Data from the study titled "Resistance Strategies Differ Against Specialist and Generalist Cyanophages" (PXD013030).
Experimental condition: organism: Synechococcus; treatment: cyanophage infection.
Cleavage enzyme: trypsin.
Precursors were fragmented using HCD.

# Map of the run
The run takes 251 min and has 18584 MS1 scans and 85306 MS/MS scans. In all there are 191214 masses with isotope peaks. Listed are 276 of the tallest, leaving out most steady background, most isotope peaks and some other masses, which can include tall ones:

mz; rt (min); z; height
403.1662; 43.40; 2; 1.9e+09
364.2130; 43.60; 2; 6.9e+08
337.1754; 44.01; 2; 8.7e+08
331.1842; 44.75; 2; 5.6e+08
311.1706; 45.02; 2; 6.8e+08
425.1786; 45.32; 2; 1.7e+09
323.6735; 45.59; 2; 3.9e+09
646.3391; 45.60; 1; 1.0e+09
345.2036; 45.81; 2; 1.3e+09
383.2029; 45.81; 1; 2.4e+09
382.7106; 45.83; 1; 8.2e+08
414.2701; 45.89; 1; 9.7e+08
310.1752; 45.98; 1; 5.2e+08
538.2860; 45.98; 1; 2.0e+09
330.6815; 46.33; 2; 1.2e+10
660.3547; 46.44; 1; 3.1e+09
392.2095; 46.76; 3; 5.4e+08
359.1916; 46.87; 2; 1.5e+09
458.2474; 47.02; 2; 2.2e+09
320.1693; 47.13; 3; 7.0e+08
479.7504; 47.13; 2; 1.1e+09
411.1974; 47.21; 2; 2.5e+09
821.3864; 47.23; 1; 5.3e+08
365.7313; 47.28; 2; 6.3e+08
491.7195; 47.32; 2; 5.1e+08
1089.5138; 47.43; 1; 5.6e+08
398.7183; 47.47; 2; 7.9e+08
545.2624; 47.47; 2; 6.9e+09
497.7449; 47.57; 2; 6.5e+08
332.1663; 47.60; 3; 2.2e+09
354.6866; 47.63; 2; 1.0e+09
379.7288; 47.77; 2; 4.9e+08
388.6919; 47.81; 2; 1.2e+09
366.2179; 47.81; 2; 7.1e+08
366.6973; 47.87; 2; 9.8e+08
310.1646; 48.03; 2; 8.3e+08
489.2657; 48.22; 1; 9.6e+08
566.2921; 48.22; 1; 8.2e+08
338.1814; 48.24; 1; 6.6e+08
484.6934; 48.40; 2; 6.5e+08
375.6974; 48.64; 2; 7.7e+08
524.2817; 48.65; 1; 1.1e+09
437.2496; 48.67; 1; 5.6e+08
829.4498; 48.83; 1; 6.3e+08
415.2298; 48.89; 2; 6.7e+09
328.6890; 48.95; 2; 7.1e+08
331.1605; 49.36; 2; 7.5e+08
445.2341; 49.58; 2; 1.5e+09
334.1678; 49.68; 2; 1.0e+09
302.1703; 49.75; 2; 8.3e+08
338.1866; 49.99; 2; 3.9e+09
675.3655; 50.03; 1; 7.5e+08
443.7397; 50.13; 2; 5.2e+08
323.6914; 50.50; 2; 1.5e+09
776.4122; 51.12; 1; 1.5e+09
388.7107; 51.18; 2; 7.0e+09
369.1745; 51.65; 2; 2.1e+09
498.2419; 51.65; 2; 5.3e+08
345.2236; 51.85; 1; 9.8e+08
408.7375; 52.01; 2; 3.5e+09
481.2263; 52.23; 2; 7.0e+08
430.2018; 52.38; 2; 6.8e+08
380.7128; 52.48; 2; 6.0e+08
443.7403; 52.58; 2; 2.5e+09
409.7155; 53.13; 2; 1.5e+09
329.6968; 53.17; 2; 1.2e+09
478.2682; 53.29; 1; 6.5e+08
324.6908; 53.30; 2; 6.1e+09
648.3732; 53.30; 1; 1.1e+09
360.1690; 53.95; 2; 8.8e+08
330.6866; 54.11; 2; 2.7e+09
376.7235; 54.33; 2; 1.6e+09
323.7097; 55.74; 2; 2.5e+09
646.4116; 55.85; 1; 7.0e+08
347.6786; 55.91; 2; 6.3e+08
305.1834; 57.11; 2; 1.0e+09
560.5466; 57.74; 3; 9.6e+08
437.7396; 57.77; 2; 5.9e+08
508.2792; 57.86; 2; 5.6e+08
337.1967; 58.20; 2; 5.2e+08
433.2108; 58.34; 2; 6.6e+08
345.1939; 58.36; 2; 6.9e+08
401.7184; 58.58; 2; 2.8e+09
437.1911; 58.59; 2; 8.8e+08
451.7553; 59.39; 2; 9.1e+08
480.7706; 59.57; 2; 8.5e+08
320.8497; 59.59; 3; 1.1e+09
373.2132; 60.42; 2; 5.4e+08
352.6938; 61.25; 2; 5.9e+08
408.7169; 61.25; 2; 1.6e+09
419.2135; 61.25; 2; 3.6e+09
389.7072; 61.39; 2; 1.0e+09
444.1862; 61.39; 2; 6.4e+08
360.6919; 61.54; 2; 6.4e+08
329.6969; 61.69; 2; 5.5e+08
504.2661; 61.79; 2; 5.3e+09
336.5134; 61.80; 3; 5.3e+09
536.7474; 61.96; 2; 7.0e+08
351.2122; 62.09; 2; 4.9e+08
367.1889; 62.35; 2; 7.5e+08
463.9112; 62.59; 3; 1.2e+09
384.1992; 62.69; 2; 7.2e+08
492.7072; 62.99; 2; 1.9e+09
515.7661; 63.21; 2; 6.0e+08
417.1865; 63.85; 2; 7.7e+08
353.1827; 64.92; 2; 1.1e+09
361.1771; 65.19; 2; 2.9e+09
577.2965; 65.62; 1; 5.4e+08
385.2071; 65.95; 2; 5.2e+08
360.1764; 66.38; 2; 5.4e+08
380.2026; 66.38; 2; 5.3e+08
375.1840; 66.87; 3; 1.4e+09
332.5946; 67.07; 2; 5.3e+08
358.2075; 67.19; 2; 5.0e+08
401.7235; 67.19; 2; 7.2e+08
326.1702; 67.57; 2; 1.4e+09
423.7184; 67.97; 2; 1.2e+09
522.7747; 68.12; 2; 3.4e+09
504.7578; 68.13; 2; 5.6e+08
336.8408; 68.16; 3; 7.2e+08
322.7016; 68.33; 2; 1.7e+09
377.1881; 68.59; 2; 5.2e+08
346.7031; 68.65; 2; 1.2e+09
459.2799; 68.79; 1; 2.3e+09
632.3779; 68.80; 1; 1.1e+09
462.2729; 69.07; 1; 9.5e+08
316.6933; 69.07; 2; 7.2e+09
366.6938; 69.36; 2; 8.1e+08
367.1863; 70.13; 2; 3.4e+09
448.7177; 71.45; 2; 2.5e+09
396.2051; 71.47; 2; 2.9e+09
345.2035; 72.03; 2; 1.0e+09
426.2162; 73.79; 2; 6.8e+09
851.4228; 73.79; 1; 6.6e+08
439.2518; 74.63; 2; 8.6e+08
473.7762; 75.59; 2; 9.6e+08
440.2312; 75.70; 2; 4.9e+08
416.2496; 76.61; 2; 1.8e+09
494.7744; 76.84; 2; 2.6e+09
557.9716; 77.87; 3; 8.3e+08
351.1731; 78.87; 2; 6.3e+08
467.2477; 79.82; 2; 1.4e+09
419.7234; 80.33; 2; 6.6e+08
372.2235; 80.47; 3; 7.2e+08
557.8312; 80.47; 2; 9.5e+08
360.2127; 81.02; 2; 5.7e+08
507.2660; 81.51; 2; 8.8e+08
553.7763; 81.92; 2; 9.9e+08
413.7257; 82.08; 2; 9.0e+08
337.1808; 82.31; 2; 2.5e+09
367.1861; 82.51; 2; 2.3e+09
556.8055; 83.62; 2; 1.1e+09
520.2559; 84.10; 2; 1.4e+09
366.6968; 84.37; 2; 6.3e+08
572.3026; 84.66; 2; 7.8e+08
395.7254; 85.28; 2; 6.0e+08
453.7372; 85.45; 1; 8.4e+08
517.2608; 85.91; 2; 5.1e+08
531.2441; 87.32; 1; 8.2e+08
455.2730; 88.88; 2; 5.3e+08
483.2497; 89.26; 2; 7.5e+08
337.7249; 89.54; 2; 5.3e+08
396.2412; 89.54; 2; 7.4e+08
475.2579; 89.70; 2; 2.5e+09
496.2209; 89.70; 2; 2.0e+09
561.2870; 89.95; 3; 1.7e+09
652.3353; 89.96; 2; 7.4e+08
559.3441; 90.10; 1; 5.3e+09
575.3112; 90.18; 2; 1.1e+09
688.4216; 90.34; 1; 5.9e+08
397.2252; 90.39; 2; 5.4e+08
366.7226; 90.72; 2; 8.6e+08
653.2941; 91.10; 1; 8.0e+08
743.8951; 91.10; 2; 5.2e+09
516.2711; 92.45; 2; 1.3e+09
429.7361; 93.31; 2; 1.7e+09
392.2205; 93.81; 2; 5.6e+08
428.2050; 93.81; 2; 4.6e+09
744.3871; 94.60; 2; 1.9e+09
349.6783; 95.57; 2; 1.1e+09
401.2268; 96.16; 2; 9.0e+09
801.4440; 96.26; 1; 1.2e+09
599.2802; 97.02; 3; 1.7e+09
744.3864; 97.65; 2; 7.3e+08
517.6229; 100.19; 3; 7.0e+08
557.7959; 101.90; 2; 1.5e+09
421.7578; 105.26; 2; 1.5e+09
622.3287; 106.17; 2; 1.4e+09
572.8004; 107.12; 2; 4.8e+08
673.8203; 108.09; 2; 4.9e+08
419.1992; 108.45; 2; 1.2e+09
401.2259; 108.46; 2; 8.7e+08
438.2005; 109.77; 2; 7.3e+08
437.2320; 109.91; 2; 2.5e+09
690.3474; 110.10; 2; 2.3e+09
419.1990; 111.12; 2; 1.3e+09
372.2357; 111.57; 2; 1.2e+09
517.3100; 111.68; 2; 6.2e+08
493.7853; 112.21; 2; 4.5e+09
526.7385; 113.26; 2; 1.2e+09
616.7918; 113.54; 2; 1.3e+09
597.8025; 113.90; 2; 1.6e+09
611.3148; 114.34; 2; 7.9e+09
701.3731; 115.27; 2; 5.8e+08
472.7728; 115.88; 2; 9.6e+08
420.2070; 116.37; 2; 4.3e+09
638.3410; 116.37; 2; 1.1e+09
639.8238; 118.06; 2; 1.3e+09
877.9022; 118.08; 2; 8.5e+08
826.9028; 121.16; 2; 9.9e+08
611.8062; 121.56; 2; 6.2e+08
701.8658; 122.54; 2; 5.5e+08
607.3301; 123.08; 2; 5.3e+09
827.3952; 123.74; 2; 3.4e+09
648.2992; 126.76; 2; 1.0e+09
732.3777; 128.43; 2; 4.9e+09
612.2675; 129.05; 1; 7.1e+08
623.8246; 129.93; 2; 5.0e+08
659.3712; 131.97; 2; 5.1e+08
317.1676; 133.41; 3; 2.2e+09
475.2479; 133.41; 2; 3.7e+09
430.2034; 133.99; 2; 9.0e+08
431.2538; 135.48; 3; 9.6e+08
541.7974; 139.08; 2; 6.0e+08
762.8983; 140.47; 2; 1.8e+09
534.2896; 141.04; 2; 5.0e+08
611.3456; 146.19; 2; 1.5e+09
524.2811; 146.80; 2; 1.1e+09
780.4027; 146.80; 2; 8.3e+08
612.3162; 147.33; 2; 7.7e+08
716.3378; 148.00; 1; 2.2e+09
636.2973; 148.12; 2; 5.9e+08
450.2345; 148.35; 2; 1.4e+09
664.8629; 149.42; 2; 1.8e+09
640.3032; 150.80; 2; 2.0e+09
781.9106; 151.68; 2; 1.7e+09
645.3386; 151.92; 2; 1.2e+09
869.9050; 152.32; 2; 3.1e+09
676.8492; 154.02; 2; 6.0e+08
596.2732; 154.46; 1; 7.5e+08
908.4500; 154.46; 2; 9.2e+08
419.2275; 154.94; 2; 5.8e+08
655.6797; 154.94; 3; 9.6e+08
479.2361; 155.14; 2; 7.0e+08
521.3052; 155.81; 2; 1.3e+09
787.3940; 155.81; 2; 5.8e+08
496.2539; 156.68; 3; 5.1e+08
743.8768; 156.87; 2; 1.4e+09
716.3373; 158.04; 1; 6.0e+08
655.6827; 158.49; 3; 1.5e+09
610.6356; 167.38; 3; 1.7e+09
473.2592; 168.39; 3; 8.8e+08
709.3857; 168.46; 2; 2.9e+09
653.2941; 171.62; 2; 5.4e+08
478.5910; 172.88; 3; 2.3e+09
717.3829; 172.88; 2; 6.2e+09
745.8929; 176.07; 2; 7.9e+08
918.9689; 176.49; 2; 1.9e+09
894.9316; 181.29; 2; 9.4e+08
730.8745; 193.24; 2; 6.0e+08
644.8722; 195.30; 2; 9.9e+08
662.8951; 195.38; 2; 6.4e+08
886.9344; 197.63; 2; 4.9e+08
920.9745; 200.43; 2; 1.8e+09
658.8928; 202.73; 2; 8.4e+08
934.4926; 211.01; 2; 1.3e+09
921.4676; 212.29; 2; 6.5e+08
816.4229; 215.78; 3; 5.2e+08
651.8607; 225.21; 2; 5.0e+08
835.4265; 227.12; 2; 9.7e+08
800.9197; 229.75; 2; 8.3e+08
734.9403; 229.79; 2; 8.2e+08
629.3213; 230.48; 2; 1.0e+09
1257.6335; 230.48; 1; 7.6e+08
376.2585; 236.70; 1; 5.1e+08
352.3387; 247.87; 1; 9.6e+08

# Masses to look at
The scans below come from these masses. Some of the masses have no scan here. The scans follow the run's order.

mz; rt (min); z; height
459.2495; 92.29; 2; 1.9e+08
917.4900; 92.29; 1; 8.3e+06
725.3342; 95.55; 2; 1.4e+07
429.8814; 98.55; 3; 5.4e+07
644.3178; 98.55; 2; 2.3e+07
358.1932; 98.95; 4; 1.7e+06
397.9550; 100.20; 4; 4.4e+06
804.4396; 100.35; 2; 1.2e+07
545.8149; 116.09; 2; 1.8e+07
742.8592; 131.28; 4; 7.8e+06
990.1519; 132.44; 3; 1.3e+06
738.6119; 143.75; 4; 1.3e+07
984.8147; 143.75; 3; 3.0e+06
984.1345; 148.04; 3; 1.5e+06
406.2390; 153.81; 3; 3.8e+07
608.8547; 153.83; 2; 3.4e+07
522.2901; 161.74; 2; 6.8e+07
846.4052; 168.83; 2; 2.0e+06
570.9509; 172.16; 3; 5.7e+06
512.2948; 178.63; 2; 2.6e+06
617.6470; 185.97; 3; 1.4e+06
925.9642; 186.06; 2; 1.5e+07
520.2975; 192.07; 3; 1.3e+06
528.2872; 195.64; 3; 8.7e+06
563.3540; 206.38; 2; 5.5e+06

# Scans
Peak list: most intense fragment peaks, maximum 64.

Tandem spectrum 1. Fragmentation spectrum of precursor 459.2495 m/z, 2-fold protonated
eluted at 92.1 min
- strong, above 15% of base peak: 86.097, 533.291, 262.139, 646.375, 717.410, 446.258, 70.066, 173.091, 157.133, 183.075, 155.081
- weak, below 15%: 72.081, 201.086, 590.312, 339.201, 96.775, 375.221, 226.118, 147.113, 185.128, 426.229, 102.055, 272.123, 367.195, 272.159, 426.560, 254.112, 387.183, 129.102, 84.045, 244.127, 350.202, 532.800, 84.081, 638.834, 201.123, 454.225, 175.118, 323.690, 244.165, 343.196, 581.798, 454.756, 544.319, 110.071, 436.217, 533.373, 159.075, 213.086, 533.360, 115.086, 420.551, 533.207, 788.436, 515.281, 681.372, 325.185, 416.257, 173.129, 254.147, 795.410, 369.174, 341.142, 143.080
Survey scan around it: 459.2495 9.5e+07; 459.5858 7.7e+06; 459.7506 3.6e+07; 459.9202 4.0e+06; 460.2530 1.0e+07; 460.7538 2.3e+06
Peak identities:
y1 +K 147.113
y2 +D 262.139
y3 +I 375.221
y4 +A 446.258
y5 +S 533.291
y6 +L 646.375
y6++ 323.690
y7 +A 717.410
b2 +EA 201.086
b3 +A 272.123
y1-H2O 129.102
y5-H2O 515.281
y7-H2O++ 350.202
b2-H2O 183.075
b3-H2O 254.112
b4-H2O 367.195
b5-H2O 454.225
a1 102.055
a2 173.091
a3 244.127
internal AA-CO 115.086
internal AA 143.080
internal AL-CO 157.133
internal SA 159.075
internal LS-CO 173.129
internal AL 185.128
internal LS 201.123
internal ALS-H2O 254.147
internal ALS 272.159
internal AALS 343.196
internal SAID 387.183
imm E-H2O 84.045
imm K-NH3 84.081
imm L/I 86.097
Best hit: EAALSAIDK
Match confidence: 99%

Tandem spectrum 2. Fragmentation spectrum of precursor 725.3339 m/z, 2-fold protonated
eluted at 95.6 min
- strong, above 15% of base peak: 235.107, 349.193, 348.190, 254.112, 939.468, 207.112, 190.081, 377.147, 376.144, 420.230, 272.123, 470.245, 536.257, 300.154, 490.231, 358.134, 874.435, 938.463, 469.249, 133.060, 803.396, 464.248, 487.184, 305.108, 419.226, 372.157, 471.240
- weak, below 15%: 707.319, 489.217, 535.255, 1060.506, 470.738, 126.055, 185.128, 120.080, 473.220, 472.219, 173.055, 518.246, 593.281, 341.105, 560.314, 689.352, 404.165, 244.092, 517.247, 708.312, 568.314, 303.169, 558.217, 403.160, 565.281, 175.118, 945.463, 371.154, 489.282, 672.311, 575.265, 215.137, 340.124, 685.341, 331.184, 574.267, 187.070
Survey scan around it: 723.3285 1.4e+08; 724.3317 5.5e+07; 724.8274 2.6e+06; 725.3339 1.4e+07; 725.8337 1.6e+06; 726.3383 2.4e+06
Peak identities:
y1 +R 175.118
y5 489.282
y6 +A 560.314
y7 +E 689.352
y8 +N 803.396
y9 +A 874.435
y10 +A 945.463
y11 +D 1060.506
b3-H2O 372.157
b4-H2O 487.184
b5-H2O 558.217
a2 215.137
Best hit: ELM[Oxidation]DAANEAGSAVR
Match confidence: 90%

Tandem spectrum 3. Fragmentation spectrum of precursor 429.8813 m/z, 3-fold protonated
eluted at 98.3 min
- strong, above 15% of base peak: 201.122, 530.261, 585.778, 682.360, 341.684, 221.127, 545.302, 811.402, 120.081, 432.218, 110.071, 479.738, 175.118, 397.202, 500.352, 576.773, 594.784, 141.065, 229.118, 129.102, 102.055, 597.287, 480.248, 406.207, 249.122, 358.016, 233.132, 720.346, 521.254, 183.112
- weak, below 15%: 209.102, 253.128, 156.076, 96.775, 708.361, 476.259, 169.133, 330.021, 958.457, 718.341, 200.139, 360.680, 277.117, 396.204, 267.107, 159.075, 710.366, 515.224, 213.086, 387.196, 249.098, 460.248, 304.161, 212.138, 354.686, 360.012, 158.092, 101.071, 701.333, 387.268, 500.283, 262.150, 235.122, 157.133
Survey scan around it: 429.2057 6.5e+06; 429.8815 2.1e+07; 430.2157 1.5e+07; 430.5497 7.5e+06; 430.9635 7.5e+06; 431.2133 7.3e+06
Peak identities:
y1 +R 175.118
y2 +E 304.161
y3 +Q 432.218
y4 +L 545.302
y5 +H 682.360
y5++ 341.684
y6 +E 811.402
y6++ 406.207
y7++ +F 479.738
y8++ +T 530.261
y9++ +E 594.784
b2 +VE 229.118
y1-NH3 158.092
y6-H2O++ 397.202
y8-H2O++ 521.254
y9-H2O++ 585.778
a2 201.122
internal TF-CO 221.127
internal EH-H2O 249.098
internal TF 249.122
internal EH 267.107
internal FE 277.117
internal TFEH 515.224
imm Q 101.071
imm E 102.055
imm H 110.071
imm F 120.081
Best hit: VETFEHLQER
Match confidence: 99%

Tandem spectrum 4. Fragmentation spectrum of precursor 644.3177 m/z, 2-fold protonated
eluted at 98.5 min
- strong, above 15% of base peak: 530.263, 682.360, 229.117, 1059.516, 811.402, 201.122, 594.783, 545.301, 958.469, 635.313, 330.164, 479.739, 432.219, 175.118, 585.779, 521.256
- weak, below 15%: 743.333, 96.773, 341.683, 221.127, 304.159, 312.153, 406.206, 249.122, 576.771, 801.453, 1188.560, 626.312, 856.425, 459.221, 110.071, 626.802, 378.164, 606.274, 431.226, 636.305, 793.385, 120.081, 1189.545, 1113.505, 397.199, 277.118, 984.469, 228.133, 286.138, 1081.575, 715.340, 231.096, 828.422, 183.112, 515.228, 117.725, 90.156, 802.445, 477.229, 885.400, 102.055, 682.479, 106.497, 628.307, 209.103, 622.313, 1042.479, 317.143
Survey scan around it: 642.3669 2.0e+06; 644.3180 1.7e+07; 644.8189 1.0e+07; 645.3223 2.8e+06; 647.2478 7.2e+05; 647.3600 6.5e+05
The same neutral mass as scan 3, at another charge and at about the same time. The peaks in common include scan 3's y4, y5, y5++, y6, y6++, y7++, y8++ and y9++.
Peak identities:
y1 +R 175.118
y2 +E 304.159
y3 +Q 432.219
y4 +L 545.301
y5 +H 682.360
y5++ 341.683
y6 +E 811.402
y6++ 406.206
y7 +F 958.469
y7++ 479.739
y8 +T 1059.516
y8++ 530.263
y9 +E 1188.560
y9++ 594.783
b2 +VE 229.117
b3 +T 330.164
b4 +F 477.229
b5 +E 606.274
b6 +H 743.333
b8 +LQ 984.469
y6-H2O 793.385
y6-H2O++ 397.199
y8-H2O++ 521.256
y9-H2O++ 585.779
b3-H2O 312.153
b4-H2O 459.221
a2 201.122
a6 715.340
parent-H2O++ 635.313
internal TF-CO 221.127
internal ET 231.096
internal TF 249.122
internal FE 277.118
internal ETF 378.164
imm E 102.055
imm H 110.071
imm F 120.081
Best hit: VETFEHLQER
Match confidence: 99%

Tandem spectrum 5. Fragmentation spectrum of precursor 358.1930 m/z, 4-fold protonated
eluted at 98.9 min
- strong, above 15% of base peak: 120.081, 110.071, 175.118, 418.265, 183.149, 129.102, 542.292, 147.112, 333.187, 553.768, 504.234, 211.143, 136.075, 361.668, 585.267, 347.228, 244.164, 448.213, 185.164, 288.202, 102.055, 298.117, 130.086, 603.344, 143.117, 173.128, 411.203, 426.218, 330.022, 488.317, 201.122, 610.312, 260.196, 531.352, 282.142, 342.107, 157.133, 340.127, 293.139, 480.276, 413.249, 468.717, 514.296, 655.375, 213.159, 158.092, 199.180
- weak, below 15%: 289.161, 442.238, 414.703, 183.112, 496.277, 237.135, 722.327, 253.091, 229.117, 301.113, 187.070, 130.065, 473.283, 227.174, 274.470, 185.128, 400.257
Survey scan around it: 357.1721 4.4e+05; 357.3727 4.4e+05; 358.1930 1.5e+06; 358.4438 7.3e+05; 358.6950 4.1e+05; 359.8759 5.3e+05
Peak identities:
y1 +R 175.118
y3 +GT 333.187
y4 +N[Deamidated] 448.213
y5 +H 585.267
y5++ 293.139
y6 +H 722.327
y6++ 361.668
y7++ +V 411.203
y7+++ 274.470
y8++ +D 468.717
y9++ +A 504.234
y10++ +V 553.768
y11++ +L 610.312
b2 +IP 211.143
y1-NH3 158.092
a2 183.149
internal PLVAD 496.277
imm H 110.071
Best hit: IPLVADVHHN[Deamidated]GTR
Match confidence: 99%

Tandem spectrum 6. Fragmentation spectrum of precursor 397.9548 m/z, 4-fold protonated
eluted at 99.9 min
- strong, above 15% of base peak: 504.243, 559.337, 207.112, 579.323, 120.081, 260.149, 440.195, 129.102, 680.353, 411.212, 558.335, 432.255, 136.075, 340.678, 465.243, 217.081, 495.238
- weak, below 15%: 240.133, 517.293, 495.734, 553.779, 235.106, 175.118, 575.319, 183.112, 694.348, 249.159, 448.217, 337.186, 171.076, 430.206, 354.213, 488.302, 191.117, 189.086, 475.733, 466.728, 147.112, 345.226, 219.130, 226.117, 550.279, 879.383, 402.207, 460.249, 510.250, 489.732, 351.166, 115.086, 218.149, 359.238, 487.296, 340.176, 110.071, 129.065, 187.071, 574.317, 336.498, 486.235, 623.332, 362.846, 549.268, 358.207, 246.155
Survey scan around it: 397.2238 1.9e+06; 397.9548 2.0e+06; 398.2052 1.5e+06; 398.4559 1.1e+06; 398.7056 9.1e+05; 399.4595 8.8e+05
Peak identities:
y1 +K 147.112
y4 +GPG 358.207
y9++ 475.733
y10++ +G 504.243
y11++ +V 553.779
y1-H2O 129.102
y9-H2O++ 466.728
y10-H2O++ 495.238
y10-NH3++ 495.734
b2-H2O 240.133
b3-H2O 337.186
b4-H2O 465.243
internal KPQ 354.213
Best hit: EKPQVGEVVQVGPGK and a calcium ion in place of two protons (+37.947 Da), position not fixed by the fragments
Match confidence: 40%

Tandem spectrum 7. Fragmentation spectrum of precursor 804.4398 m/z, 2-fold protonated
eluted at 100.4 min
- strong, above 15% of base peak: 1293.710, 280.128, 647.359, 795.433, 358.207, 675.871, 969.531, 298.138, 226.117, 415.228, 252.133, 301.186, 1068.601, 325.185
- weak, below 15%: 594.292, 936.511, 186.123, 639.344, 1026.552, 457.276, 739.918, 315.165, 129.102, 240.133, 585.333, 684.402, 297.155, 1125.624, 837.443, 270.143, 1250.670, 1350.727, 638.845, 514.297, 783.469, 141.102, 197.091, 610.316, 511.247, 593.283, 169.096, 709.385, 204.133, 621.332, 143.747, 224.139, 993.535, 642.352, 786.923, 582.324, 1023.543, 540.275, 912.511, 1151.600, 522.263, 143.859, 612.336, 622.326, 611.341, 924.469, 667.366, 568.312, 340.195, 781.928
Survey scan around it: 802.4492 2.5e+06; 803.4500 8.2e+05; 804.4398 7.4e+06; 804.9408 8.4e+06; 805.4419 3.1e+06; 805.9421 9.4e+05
Peak identities:
y2 +GK 204.133
y3 +P 301.186
y4 +G 358.207
y5 +V 457.276
y6 +Q 585.333
y7 +V 684.402
y8 +V 783.469
y9 +E 912.511
y10 +G 969.531
y11 +V 1068.601
y13 +PQ 1293.710
y13++ 647.359
y14++ +K[Carbamidomethyl] 739.918
b2 +EK[Carbamidomethyl] 315.165
b4 +PQ 540.275
b5 +V 639.344
b8 +GEV 924.469
b9 +V 1023.543
b10 +Q 1151.600
b11 +V 1250.670
y1-H2O 129.102
y2-H2O 186.123
y4-H2O 340.195
y6-NH3 568.312
y13-NH3++ 638.845
b2-H2O 297.155
b2-NH3 298.138
b4-H2O 522.263
b5-H2O 621.332
parent-H2O++ 795.433
internal PQ 226.117
internal PQV 325.185
internal PQVGE 511.247
internal PQVGEV 610.316
Best hit: EK[Carbamidomethyl]PQVGEVVQVGPGK
Match confidence: 70%

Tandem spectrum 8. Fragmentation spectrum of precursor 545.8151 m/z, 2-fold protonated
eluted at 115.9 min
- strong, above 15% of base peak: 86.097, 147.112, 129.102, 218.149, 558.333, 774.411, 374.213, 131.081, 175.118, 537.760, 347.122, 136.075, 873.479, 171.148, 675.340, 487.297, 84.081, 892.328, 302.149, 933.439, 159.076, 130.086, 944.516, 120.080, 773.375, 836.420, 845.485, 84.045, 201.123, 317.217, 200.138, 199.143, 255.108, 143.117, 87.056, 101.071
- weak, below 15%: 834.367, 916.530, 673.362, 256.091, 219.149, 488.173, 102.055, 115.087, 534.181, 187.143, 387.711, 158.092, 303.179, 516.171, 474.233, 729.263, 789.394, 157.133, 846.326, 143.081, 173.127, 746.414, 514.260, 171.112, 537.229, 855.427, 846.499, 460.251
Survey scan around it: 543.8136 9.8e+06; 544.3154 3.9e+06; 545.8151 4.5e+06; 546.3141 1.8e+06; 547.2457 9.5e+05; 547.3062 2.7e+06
Peak identities:
y1 +K 147.112
y2 +A 218.149
y3 +V 317.217
b5 675.340
b6 +V 774.411
b6++ 387.711
b7 +V 873.479
b8 +A 944.516
y1-H2O 129.102
y1-NH3 130.086
y2-H2O 200.138
y2-NH3 201.123
a6 746.414
a7 845.485
imm E-H2O 84.045
imm K-NH3 84.081
imm L/I 86.097
imm E 102.055
imm F 120.080
Best hit: REIFEVVAK
Match confidence: 99%

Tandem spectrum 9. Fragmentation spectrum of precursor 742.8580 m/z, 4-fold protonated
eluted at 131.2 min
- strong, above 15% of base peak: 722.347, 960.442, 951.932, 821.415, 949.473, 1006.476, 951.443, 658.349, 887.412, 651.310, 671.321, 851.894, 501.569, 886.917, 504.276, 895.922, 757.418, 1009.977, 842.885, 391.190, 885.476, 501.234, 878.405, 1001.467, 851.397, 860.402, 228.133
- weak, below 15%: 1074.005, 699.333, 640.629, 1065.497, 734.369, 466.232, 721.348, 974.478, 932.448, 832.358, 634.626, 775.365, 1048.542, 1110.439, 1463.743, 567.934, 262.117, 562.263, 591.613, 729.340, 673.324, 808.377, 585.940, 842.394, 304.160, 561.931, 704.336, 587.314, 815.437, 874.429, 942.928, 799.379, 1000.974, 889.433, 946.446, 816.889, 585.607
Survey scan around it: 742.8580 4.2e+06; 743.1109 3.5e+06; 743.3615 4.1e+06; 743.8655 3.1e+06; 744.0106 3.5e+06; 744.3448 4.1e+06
Peak identities:
y2 +ER 304.160
y3 +S 391.190
y4 +L 504.276
y5 +M[Oxidation] 651.310
y6 +A 722.347
y9 +VQV 1048.542
b7 821.415
b8 +Q 949.473
b15++ 816.889
b16++ +S 860.402
b17++ +A 895.922
b18++ +E 960.442
b18+++ 640.629
b19++ +V 1009.977
b20++ +Q 1074.005
y5-CH4SO 587.314
y6-CH4SO 658.349
y6-H2O 704.336
y7-CH4SO 757.418
y8-CH4SO 885.476
b8-NH3 932.448
b13-NH3++ 729.340
b15-NH3++ 808.377
b16-H2O++ 851.397
b16-NH3++ 851.894
b17-H2O++ 886.917
b17-NH3++ 887.412
b18-H2O++ 951.443
b18-NH3++ 951.932
b19-H2O++ 1000.974
b19-NH3++ 1001.467
b20-NH3++ 1065.497
internal IN 228.133
Best hit: QQLINSHQTHATDTGSAEVQVAM[Oxidation]LSER via the M+1 peak
Match confidence: 60%
Could also be: QQLINTHQTHGTDTGSAEVQVAM[Oxidation]LSER via the M+1 peak, 40%
Different peptides fit this precursor.

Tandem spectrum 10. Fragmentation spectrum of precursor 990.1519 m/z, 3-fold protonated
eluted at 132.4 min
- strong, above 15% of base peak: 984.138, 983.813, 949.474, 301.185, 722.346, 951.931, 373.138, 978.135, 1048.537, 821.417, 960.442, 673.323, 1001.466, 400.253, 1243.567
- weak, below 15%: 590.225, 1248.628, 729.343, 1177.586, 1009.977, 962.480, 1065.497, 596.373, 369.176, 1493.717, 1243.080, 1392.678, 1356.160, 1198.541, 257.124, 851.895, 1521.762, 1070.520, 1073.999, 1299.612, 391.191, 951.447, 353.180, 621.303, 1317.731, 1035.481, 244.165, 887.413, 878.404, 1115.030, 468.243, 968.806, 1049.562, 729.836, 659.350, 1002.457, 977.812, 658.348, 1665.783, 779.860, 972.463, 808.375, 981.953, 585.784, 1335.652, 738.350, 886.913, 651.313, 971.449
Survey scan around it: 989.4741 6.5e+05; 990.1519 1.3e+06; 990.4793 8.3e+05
Peak identities:
y3 +SER 391.191
y5 +M[Oxidation]L 651.313
y6 +A 722.346
y9 +VQV 1048.537
y10 +E 1177.586
y11 +A 1248.628
y12 +S 1335.652
y13 +G 1392.678
y14 +T 1493.717
y23++ 1243.080
y24++ +I 1299.612
y25++ +L 1356.160
b2 +QQ 257.124
b7 821.417
b8 +Q 949.474
b18++ 960.442
b19++ +V 1009.977
b20++ +Q 1073.999
y6-CH4SO 658.348
y14-H2O++ 738.350
b3-NH3 353.180
b10-NH3++ 585.784
b11-NH3++ 621.303
b13-NH3++ 729.343
b14-NH3++ 779.860
b15-NH3++ 808.375
b16-NH3++ 851.895
b17-H2O++ 886.913
b17-NH3++ 887.413
b18-H2O++ 951.447
b18-NH3++ 951.931
b19-NH3++ 1001.466
b20-NH3++ 1065.497
b21-NH3++ 1115.030
parent-H2O+++ 983.813
parent-NH3+++ 984.138
y6-CH4SO isotope 659.350
Best hit: QQLINSHQTHATDTGSAEVQVAM[Oxidation]LSER via the M+1 peak
Match confidence: 80%
Could also be: QQLINTHQTHGTDTGSAEVQVAM[Oxidation]LSER via the M+1 peak, 5%
Different peptides fit this precursor.

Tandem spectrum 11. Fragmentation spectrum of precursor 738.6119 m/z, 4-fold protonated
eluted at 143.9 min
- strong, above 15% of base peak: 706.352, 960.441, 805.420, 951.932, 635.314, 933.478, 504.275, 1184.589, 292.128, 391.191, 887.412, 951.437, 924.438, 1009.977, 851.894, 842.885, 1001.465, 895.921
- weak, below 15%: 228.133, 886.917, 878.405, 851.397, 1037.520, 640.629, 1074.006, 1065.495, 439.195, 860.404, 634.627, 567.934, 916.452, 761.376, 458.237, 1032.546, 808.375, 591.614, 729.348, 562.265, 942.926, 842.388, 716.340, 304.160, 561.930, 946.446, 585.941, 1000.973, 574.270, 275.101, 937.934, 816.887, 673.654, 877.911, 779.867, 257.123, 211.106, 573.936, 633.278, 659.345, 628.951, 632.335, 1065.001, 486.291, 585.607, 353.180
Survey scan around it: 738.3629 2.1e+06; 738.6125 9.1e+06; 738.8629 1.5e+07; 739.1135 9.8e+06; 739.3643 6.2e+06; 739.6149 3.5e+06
Peak identities:
y2 +ER 304.160
y3 +S 391.191
y4 +L 504.275
y5 +M 635.314
y6 +A 706.352
y7 +V 805.420
y8 +Q 933.478
y9 +V 1032.546
b2 +QQ 257.123
b15++ 816.887
b16++ +S 860.404
b16+++ 573.936
b17++ +A 895.921
b18++ +E 960.441
b18+++ 640.629
b19++ +V 1009.977
b19+++ 673.654
b20++ +Q 1074.006
b20+++ 716.340
y8-NH3 916.452
y8-H2O++ 458.237
b3-NH3 353.180
b14-NH3++ 779.867
b15-NH3++ 808.375
b16-H2O++ 851.397
b16-NH3++ 851.894
b17-H2O++ 886.917
b17-NH3++ 887.412
b18-H2O++ 951.437
b18-NH3++ 951.932
b19-H2O++ 1000.973
b19-NH3++ 1001.465
b20-H2O++ 1065.001
b20-NH3++ 1065.495
internal IN 228.133
b16+++ isotope 574.270
Best hit: QQLINTHQTHGTDTGSAEVQVAMLSER
Match confidence: 80%
Could also be: QQLINSHQTHATDTGSAEVQVAMLSER, 5%
Different peptides fit this precursor.

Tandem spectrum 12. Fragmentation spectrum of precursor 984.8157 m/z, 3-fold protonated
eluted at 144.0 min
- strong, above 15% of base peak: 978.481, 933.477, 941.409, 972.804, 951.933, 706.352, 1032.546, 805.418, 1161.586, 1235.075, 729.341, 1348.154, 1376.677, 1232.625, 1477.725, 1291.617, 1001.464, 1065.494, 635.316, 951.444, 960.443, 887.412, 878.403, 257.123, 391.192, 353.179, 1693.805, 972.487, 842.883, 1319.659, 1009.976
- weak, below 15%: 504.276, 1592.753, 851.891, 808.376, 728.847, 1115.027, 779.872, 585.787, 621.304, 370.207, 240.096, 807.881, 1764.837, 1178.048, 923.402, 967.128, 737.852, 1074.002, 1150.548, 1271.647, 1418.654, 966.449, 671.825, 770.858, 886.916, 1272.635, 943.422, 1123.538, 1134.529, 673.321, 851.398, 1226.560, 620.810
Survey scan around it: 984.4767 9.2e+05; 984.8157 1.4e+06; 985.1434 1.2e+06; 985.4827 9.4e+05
Peak identities:
y3 +SER 391.192
y4 +L 504.276
y5 +M 635.316
y6 +A 706.352
y7 +V 805.418
y8 +Q 933.477
y9 +V 1032.546
y10 +E 1161.586
y11 +A 1232.625
y12 +S 1319.659
y13 +G 1376.677
y14 +T 1477.725
y15 +D 1592.753
y16 +T 1693.805
y17 +A 1764.837
y18++ +H 951.444
y21++ +HQT 1134.529
y22++ +S 1178.048
y23++ +N 1235.075
y24++ +I 1291.617
y25++ +L 1348.154
b2 +QQ 257.123
b3 +L 370.207
b13++ 737.852
b18++ 960.443
b19++ +V 1009.976
b20++ +Q 1074.002
b21++ +V 1123.538
y23-NH3++ 1226.560
b2-NH3 240.096
b3-NH3 353.179
b10-NH3++ 585.787
b11-H2O++ 620.810
b11-NH3++ 621.304
b12-NH3++ 671.825
b13-H2O++ 728.847
b13-NH3++ 729.341
b15-H2O++ 807.881
b15-NH3++ 808.376
b16-H2O++ 851.398
b16-NH3++ 851.891
b17-H2O++ 886.916
b17-NH3++ 887.412
b18-NH3++ 951.933
b19-NH3++ 1001.464
b20-NH3++ 1065.494
b21-NH3++ 1115.027
b22-NH3++ 1150.548
parent-H2O+++ 978.481
Best hit: QQLINSHQTHATDTGSAEVQVAMLSER via the M+1 peak
Match confidence: 99%

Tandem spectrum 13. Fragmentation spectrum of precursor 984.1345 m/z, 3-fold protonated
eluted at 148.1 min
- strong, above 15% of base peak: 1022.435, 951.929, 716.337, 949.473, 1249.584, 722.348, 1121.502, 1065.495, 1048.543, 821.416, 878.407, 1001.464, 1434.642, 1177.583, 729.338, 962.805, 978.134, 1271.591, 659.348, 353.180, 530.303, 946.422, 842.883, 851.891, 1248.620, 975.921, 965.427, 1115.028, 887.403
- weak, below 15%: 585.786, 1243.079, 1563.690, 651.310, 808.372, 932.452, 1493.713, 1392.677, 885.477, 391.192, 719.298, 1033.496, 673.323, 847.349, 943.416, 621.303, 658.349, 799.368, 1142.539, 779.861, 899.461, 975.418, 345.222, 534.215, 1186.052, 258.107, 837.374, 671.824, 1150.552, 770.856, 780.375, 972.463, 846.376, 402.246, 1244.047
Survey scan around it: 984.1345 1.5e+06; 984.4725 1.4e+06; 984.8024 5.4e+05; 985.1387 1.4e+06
Peak identities:
y3 +SER 391.192
y5 +M[Oxidation]L 651.310
y6 +A 722.348
y7 +V 821.416
y8 +Q 949.473
y9 +V 1048.543
y10 +E 1177.583
y11 +A 1248.620
y13 +GS 1392.677
y14 +T 1493.713
y21++ 1142.539
y22++ +S 1186.052
y23++ +N 1243.079
b3 +[Gln->pyro-Glu]-QQL 353.180
b8 932.452
b9 +T 1033.496
b10++ +H 585.786
b11++ +A 621.303
b12++ +T 671.824
b13++ +D 729.338
b14++ +T 779.861
b15++ +G 808.372
b16++ +S 851.891
b17++ +A 887.403
b18++ +E 951.929
b19++ +V 1001.464
b20++ +Q 1065.495
b21++ +V 1115.028
b22++ +A 1150.552
y6-CH4SO 658.349
y8-CH4SO 885.477
b14-H2O++ 770.856
b15-H2O++ 799.368
b16-H2O++ 842.883
b17-H2O++ 878.407
b18-NH3++ 943.416
b24-H2O++ 1271.591
parent-CH4SO+++ 962.805
parent-H2O+++ 978.134
Best hit: [Gln->pyro-Glu]-QQLINSHQTHATDTGSAEVQVAM[Oxidation]LSER
Match confidence: 99%

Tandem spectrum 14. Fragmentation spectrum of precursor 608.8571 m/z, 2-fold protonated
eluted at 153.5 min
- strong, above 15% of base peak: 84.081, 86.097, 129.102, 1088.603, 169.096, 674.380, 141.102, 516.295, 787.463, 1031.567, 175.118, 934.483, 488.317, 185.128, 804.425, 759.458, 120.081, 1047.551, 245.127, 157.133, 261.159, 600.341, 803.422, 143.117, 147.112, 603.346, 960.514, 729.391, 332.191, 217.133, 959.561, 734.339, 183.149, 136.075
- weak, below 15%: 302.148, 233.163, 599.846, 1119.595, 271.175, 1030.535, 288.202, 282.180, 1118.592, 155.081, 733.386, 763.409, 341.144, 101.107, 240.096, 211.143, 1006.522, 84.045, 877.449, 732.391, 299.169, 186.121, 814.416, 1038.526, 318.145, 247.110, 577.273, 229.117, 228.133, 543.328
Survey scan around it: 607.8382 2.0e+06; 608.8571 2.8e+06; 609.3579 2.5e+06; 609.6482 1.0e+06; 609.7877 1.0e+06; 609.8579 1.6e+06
Peak identities:
y1 +R 175.118
y2 +L 288.202
y4 +SL 488.317
y5 +D 603.346
y6 +A 674.380
y7 +I 787.463
y9++ +PF 516.295
y10 +G 1088.603
b2 +KG 186.121
b5 +PFI 543.328
b7 +AD 729.391
y2-NH3 271.175
b2-NH3 169.096
b6-NH3++ 299.169
a1 101.107
parent-H2O++ 599.846
parent-NH3++ 600.341
internal GP 155.081
internal IA-CO 157.133
internal IA 185.128
internal PF-CO 217.133
internal FI-CO 233.163
internal PF 245.127
internal FI 261.159
internal GPF 302.148
imm K-NH3 84.081
imm L/I 86.097
imm F 120.081
Best hit: KGPFIADSLLR
Match confidence: 99%

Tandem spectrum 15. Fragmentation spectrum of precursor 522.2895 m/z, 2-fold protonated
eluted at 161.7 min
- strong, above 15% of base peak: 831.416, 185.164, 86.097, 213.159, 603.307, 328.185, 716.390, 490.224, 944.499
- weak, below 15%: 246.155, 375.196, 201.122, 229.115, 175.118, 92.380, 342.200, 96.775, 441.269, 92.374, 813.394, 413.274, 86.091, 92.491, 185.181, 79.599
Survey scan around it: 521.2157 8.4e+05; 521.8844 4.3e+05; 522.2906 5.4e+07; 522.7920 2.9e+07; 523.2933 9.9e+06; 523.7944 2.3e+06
Peak identities:
y1 +R 175.118
y2 +A 246.155
y3 +E 375.196
y4 +D 490.224
y5 +L 603.307
y6 +L 716.390
y7 +D 831.416
y8 +L 944.499
b2 +VL 213.159
b3 +D 328.185
b4 +L 441.269
a2 185.164
a4 413.274
internal LD-CO 201.122
internal LD 229.115
internal LDL 342.200
imm L/I 86.097
Best hit: VLDLLDEAR
Match confidence: 50%
Could also be: VIDLLDEAR, 50%
These differ only by I and L, which have the same mass.

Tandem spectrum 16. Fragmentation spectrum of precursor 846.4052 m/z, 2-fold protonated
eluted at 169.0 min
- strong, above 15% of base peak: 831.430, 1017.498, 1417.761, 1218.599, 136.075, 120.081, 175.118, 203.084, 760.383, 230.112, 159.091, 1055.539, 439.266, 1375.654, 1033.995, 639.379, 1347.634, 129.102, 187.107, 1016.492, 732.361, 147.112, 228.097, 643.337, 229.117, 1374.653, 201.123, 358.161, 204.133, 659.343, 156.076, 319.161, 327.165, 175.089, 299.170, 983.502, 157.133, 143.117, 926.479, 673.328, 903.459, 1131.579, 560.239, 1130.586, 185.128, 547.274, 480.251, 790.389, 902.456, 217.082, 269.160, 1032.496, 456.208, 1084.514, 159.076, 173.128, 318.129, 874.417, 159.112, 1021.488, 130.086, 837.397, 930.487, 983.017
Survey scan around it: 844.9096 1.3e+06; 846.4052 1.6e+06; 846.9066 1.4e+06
Peak identities:
y1 +H 156.076
y2 +L 269.160
y4 +GI 439.266
y6 +TV 639.379
y10 1055.539
y11 +Y 1218.599
y12 +E 1347.634
b2 +AS 159.076
b3-H2O 228.097
b4-H2O 327.165
b5-H2O 456.208
parent-H2O++ 837.397
imm Y 136.075
Best hit: ASSVEYDDSVTVGILH
Match confidence: 99%

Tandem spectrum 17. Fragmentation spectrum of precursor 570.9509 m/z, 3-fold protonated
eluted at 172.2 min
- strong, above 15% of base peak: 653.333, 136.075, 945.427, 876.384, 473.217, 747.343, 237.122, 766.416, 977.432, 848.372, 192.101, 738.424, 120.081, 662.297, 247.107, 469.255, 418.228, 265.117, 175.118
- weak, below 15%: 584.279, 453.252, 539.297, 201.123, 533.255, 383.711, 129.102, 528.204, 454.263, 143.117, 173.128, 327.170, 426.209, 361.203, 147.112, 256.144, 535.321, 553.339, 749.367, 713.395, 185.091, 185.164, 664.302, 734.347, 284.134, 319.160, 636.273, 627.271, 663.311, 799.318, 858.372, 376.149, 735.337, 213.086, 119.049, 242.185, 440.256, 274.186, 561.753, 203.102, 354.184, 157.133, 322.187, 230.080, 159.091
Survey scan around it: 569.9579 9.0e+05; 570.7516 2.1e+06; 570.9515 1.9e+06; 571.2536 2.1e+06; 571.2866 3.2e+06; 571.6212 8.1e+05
Peak identities:
y1 +K 147.112
y3 +GD 319.160
y4 +V 418.228
y5 +D 533.255
y6 +E 662.297
y7 +W 848.372
y8 +P 945.427
y8++ 473.217
y13++ 749.367
b4 426.209
b5 +L 539.297
b6 +N 653.333
b6++ 327.170
b7 +L 766.416
b7++ 383.711
y1-H2O 129.102
a7 738.424
internal PWED 528.204
internal PWEDV 627.271
imm W 159.091
Best hit: GRPDLNLPWEDVGDK
Match confidence: 99%

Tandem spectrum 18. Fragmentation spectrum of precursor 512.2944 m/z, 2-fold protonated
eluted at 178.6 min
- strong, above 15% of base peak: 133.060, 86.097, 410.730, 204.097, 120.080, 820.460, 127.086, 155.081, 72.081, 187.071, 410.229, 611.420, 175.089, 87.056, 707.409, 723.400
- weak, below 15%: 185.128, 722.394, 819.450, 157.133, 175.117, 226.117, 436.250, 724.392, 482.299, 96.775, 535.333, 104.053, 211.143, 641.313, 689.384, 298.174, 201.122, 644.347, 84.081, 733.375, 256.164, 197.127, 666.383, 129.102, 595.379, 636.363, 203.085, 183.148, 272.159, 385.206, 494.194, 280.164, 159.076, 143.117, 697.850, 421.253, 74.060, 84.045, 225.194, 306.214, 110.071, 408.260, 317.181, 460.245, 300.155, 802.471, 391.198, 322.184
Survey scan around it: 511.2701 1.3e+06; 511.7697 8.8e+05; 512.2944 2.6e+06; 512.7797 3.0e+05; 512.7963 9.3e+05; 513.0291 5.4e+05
Peak identities:
y1 +N 133.060
y2 +A 204.097
y3 +L 317.181
b2 +GP 155.081
b3 +A 226.117
b5 +PL 436.250
b7 +SL 636.363
b8 +A 707.409
y2-NH3 187.071
y3-NH3 300.155
b9-H2O 802.471
a2 127.086
a5 408.260
internal LA-CO 157.133
internal PL-CO 183.148
internal LA 185.128
internal LS 201.122
internal PL 211.143
internal ALA 256.164
internal SLA 272.159
internal PLS-H2O 280.164
internal PLS 298.174
internal PLSLA 482.299
internal PLSLAL 595.379
imm L/I 86.097
imm N 87.056
Best hit: GPAPLSLALAN
Match confidence: 99%

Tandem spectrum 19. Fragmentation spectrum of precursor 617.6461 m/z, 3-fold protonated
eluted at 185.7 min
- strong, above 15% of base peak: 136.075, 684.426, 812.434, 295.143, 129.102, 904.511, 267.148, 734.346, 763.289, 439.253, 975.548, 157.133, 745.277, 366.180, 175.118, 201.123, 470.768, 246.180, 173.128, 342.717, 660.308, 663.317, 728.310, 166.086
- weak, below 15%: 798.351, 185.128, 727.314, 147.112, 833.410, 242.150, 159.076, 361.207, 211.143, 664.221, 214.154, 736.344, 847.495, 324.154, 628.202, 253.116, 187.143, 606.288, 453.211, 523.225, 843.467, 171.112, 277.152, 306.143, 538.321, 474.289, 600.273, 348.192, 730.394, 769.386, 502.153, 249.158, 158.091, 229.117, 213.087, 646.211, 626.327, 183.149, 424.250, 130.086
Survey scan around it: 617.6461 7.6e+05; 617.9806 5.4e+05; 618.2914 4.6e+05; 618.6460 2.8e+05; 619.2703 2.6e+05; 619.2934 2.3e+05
Peak identities:
y1 +K 147.112
y2 +V 246.180
y3 +D 361.207
y4 +I 474.289
y6 +PL 684.426
y6++ 342.717
y7 +Y 847.495
y7++ 424.250
y8 +G 904.511
y9 +A 975.548
b6 664.221
b7 +V 763.289
y1-H2O 129.102
y1-NH3 130.086
b2-H2O 213.087
b4-H2O 502.153
b6-H2O 646.211
b7-H2O 745.277
internal IAG 242.150
internal PLID 439.253
internal PLIDV 538.321
imm Y 136.075
Best hit: ETC[Carbamidomethyl]ESGVIAGYPLIDVK
Match confidence: 99%

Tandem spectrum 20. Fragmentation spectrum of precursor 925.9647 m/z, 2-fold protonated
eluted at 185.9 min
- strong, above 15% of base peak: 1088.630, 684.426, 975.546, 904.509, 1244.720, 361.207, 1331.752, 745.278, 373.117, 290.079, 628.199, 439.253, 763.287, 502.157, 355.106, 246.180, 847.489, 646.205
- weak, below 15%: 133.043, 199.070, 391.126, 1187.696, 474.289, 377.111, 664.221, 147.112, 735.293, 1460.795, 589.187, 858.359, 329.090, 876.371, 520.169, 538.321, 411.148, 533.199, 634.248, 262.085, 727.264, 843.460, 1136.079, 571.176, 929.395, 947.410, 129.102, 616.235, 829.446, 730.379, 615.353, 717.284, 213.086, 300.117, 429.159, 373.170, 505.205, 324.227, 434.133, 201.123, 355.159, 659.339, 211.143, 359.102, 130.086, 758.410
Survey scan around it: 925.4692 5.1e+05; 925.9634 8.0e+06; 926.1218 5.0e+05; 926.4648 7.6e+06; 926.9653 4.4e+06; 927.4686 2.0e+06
Same neutral mass as scan 19, in a different charge state and at about the same time. Recurring here: that scan's y1, y2, y3, y4, y6, y7, y8 and y9.
Peak identities:
y1 +K 147.112
y2 +V 246.180
y3 +D 361.207
y4 +I 474.289
y6 +PL 684.426
y7 +Y 847.489
y8 +G 904.509
y9 +A 975.546
y10 +I 1088.630
y11 +V 1187.696
y12 +G 1244.720
y13 +S 1331.752
y14 +E 1460.795
b3 +ETC[Carbamidomethyl] 391.126
b4 +E 520.169
b6 +SG 664.221
b7 +V 763.287
b8 +I 876.371
b9 +A 947.410
y1-H2O 129.102
y1-NH3 130.086
b2-H2O 213.086
b3-H2O 373.117
b4-H2O 502.157
b5-H2O 589.187
b6-H2O 646.205
b7-H2O 745.278
b8-H2O 858.359
b9-H2O 929.395
a7 735.293
internal PL 211.143
internal TC[Carbamidomethyl] 262.085
internal C[Carbamidomethyl]E 290.079
internal PLI 324.227
internal C[Carbamidomethyl]ES-H2O 359.102
internal ESGV 373.170
internal C[Carbamidomethyl]ES 377.111
internal C[Carbamidomethyl]ESG 434.133
internal PLID 439.253
internal PLIDV 538.321
imm C(cam) 133.043
Best hit: ETC[Carbamidomethyl]ESGVIAGYPLIDVK
Match confidence: 99%

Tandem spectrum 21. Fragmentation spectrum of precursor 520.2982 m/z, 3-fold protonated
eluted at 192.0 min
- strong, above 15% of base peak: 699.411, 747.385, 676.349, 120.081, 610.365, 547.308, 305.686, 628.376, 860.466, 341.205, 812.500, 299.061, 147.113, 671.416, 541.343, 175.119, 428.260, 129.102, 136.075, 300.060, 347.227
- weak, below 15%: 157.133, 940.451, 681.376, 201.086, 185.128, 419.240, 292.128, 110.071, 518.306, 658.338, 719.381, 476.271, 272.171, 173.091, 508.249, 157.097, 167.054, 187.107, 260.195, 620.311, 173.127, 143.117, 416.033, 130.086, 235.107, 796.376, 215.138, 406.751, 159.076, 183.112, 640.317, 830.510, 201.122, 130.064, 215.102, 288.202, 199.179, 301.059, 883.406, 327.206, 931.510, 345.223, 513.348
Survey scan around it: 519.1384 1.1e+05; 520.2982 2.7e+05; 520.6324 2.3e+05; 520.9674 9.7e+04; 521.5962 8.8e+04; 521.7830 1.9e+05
Peak identities:
y1 +K 147.113
y2 +L 260.195
y3 +S 347.227
y4 +E 476.271
y5 +A 547.308
y6 +E 676.349
y7 +A 747.385
y8 +L 860.466
y9 +A 931.510
b4 428.260
b5 +L 541.343
b6 +S 628.376
b7 +A 699.411
b8 +L 812.500
b8++ 406.751
y1-H2O 129.102
y1-NH3 130.086
y6-H2O 658.338
b6-H2O 610.365
b6-H2O++ 305.686
b7-H2O++ 341.205
a5 513.348
a7 671.416
internal LA-CO 157.133
internal SA 159.076
internal AE-CO 173.091
internal SL-CO 173.127
internal SL-H2O 183.112
internal LA 185.128
internal AE 201.086
internal SL 201.122
Best hit: RSLALSALAEAESLK
Match confidence: 99%

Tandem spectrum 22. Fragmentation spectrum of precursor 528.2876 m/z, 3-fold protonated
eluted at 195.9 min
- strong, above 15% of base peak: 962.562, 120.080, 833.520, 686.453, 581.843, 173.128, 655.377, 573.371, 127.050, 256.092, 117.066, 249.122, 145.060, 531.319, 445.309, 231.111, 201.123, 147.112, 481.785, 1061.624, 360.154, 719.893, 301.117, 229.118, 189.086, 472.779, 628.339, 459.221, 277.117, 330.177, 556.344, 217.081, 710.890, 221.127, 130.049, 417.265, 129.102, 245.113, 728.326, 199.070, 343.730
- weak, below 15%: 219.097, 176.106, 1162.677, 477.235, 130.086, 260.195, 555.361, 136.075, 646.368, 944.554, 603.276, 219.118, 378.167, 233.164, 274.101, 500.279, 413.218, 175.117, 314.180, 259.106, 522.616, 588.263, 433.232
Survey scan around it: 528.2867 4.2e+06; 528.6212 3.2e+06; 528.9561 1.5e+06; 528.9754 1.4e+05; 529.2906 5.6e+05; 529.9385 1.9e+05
Peak identities:
y1 +K 147.112
y2 +L 260.195
y3 +K[Carbamidomethyl] 445.309
y4 +Q 573.371
y5 +L 686.453
y5++ 343.730
y6 +F 833.520
y6++ 417.265
y7 +E 962.562
y7++ 481.785
y8 +V 1061.624
y8++ 531.319
y9 +T 1162.677
y9++ 581.843
y10++ +F 655.377
y11++ +E 719.893
b2 +GS 145.060
b3 +E 274.101
y1-H2O 129.102
y1-NH3 130.086
y4-H2O 555.361
y4-NH3 556.344
y7-H2O 944.554
y7-H2O++ 472.779
y10-H2O++ 646.368
y11-H2O++ 710.890
b2-H2O 127.050
b3-H2O 256.092
b6-H2O 603.276
a2 117.066
internal TV-CO 173.128
internal SE-CO 189.086
internal SE-H2O 199.070
internal TV 201.123
internal SE 217.081
internal FT-CO 221.127
internal VE 229.118
internal FT-H2O 231.111
internal FT 249.122
internal EF-H2O 259.106
internal EF 277.117
internal QK[Carbamidomethyl] 314.180
internal EFT-H2O 360.154
internal EFT 378.167
internal EFTV 477.235
imm F 120.080
Best hit: GSEFTVEFLQK[Carbamidomethyl]LK
Match confidence: 90%

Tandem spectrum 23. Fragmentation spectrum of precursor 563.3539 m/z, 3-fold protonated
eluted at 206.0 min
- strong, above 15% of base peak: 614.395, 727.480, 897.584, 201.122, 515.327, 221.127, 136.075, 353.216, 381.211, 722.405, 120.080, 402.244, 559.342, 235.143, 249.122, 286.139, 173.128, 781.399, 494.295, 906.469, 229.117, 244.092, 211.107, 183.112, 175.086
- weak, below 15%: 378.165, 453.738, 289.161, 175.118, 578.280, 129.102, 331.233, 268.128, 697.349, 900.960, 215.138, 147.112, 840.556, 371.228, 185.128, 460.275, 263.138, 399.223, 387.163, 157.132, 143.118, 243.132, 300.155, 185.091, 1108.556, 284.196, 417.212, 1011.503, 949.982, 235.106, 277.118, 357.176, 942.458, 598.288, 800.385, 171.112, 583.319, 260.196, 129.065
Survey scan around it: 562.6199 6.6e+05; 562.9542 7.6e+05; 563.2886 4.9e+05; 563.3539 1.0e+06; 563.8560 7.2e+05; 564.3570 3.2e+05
Peak identities: -
Best hit: unidentified

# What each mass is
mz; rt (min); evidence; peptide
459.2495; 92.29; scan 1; EAALSAIDK
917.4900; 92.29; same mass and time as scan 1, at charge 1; EAALSAIDK
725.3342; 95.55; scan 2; ELM[Oxidation]DAANEAGSAVR
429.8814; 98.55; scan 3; VETFEHLQER
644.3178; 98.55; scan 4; VETFEHLQER
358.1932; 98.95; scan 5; IPLVADVHHN[Deamidated]GTR
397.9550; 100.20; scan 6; EKPQVGEVVQVGPGK with a calcium ion in place of two protons (+37.947 Da); the site is not settled (only a guess)
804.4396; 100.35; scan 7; EK[Carbamidomethyl]PQVGEVVQVGPGK (uncertain)
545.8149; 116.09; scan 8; REIFEVVAK
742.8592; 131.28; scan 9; QQLINSHQTHATDTGSAEVQVAM[Oxidation]LSER via the M+1 peak (uncertain)
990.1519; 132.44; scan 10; QQLINSHQTHATDTGSAEVQVAM[Oxidation]LSER via the M+1 peak (uncertain)
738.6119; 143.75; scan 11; QQLINTHQTHGTDTGSAEVQVAMLSER (uncertain)
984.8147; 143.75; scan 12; QQLINSHQTHATDTGSAEVQVAMLSER via the M+1 peak
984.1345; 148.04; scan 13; [Gln->pyro-Glu]-QQLINSHQTHATDTGSAEVQVAM[Oxidation]LSER
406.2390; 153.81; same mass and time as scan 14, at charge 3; KGPFIADSLLR
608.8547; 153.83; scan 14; KGPFIADSLLR
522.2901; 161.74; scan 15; VLDLLDEAR (I or L uncertain)
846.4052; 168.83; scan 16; ASSVEYDDSVTVGILH
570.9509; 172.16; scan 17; GRPDLNLPWEDVGDK
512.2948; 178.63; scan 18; GPAPLSLALAN
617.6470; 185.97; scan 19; ETC[Carbamidomethyl]ESGVIAGYPLIDVK
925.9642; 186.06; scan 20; ETC[Carbamidomethyl]ESGVIAGYPLIDVK
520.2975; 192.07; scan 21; RSLALSALAEAESLK
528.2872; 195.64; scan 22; GSEFTVEFLQK[Carbamidomethyl]LK
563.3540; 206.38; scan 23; unknown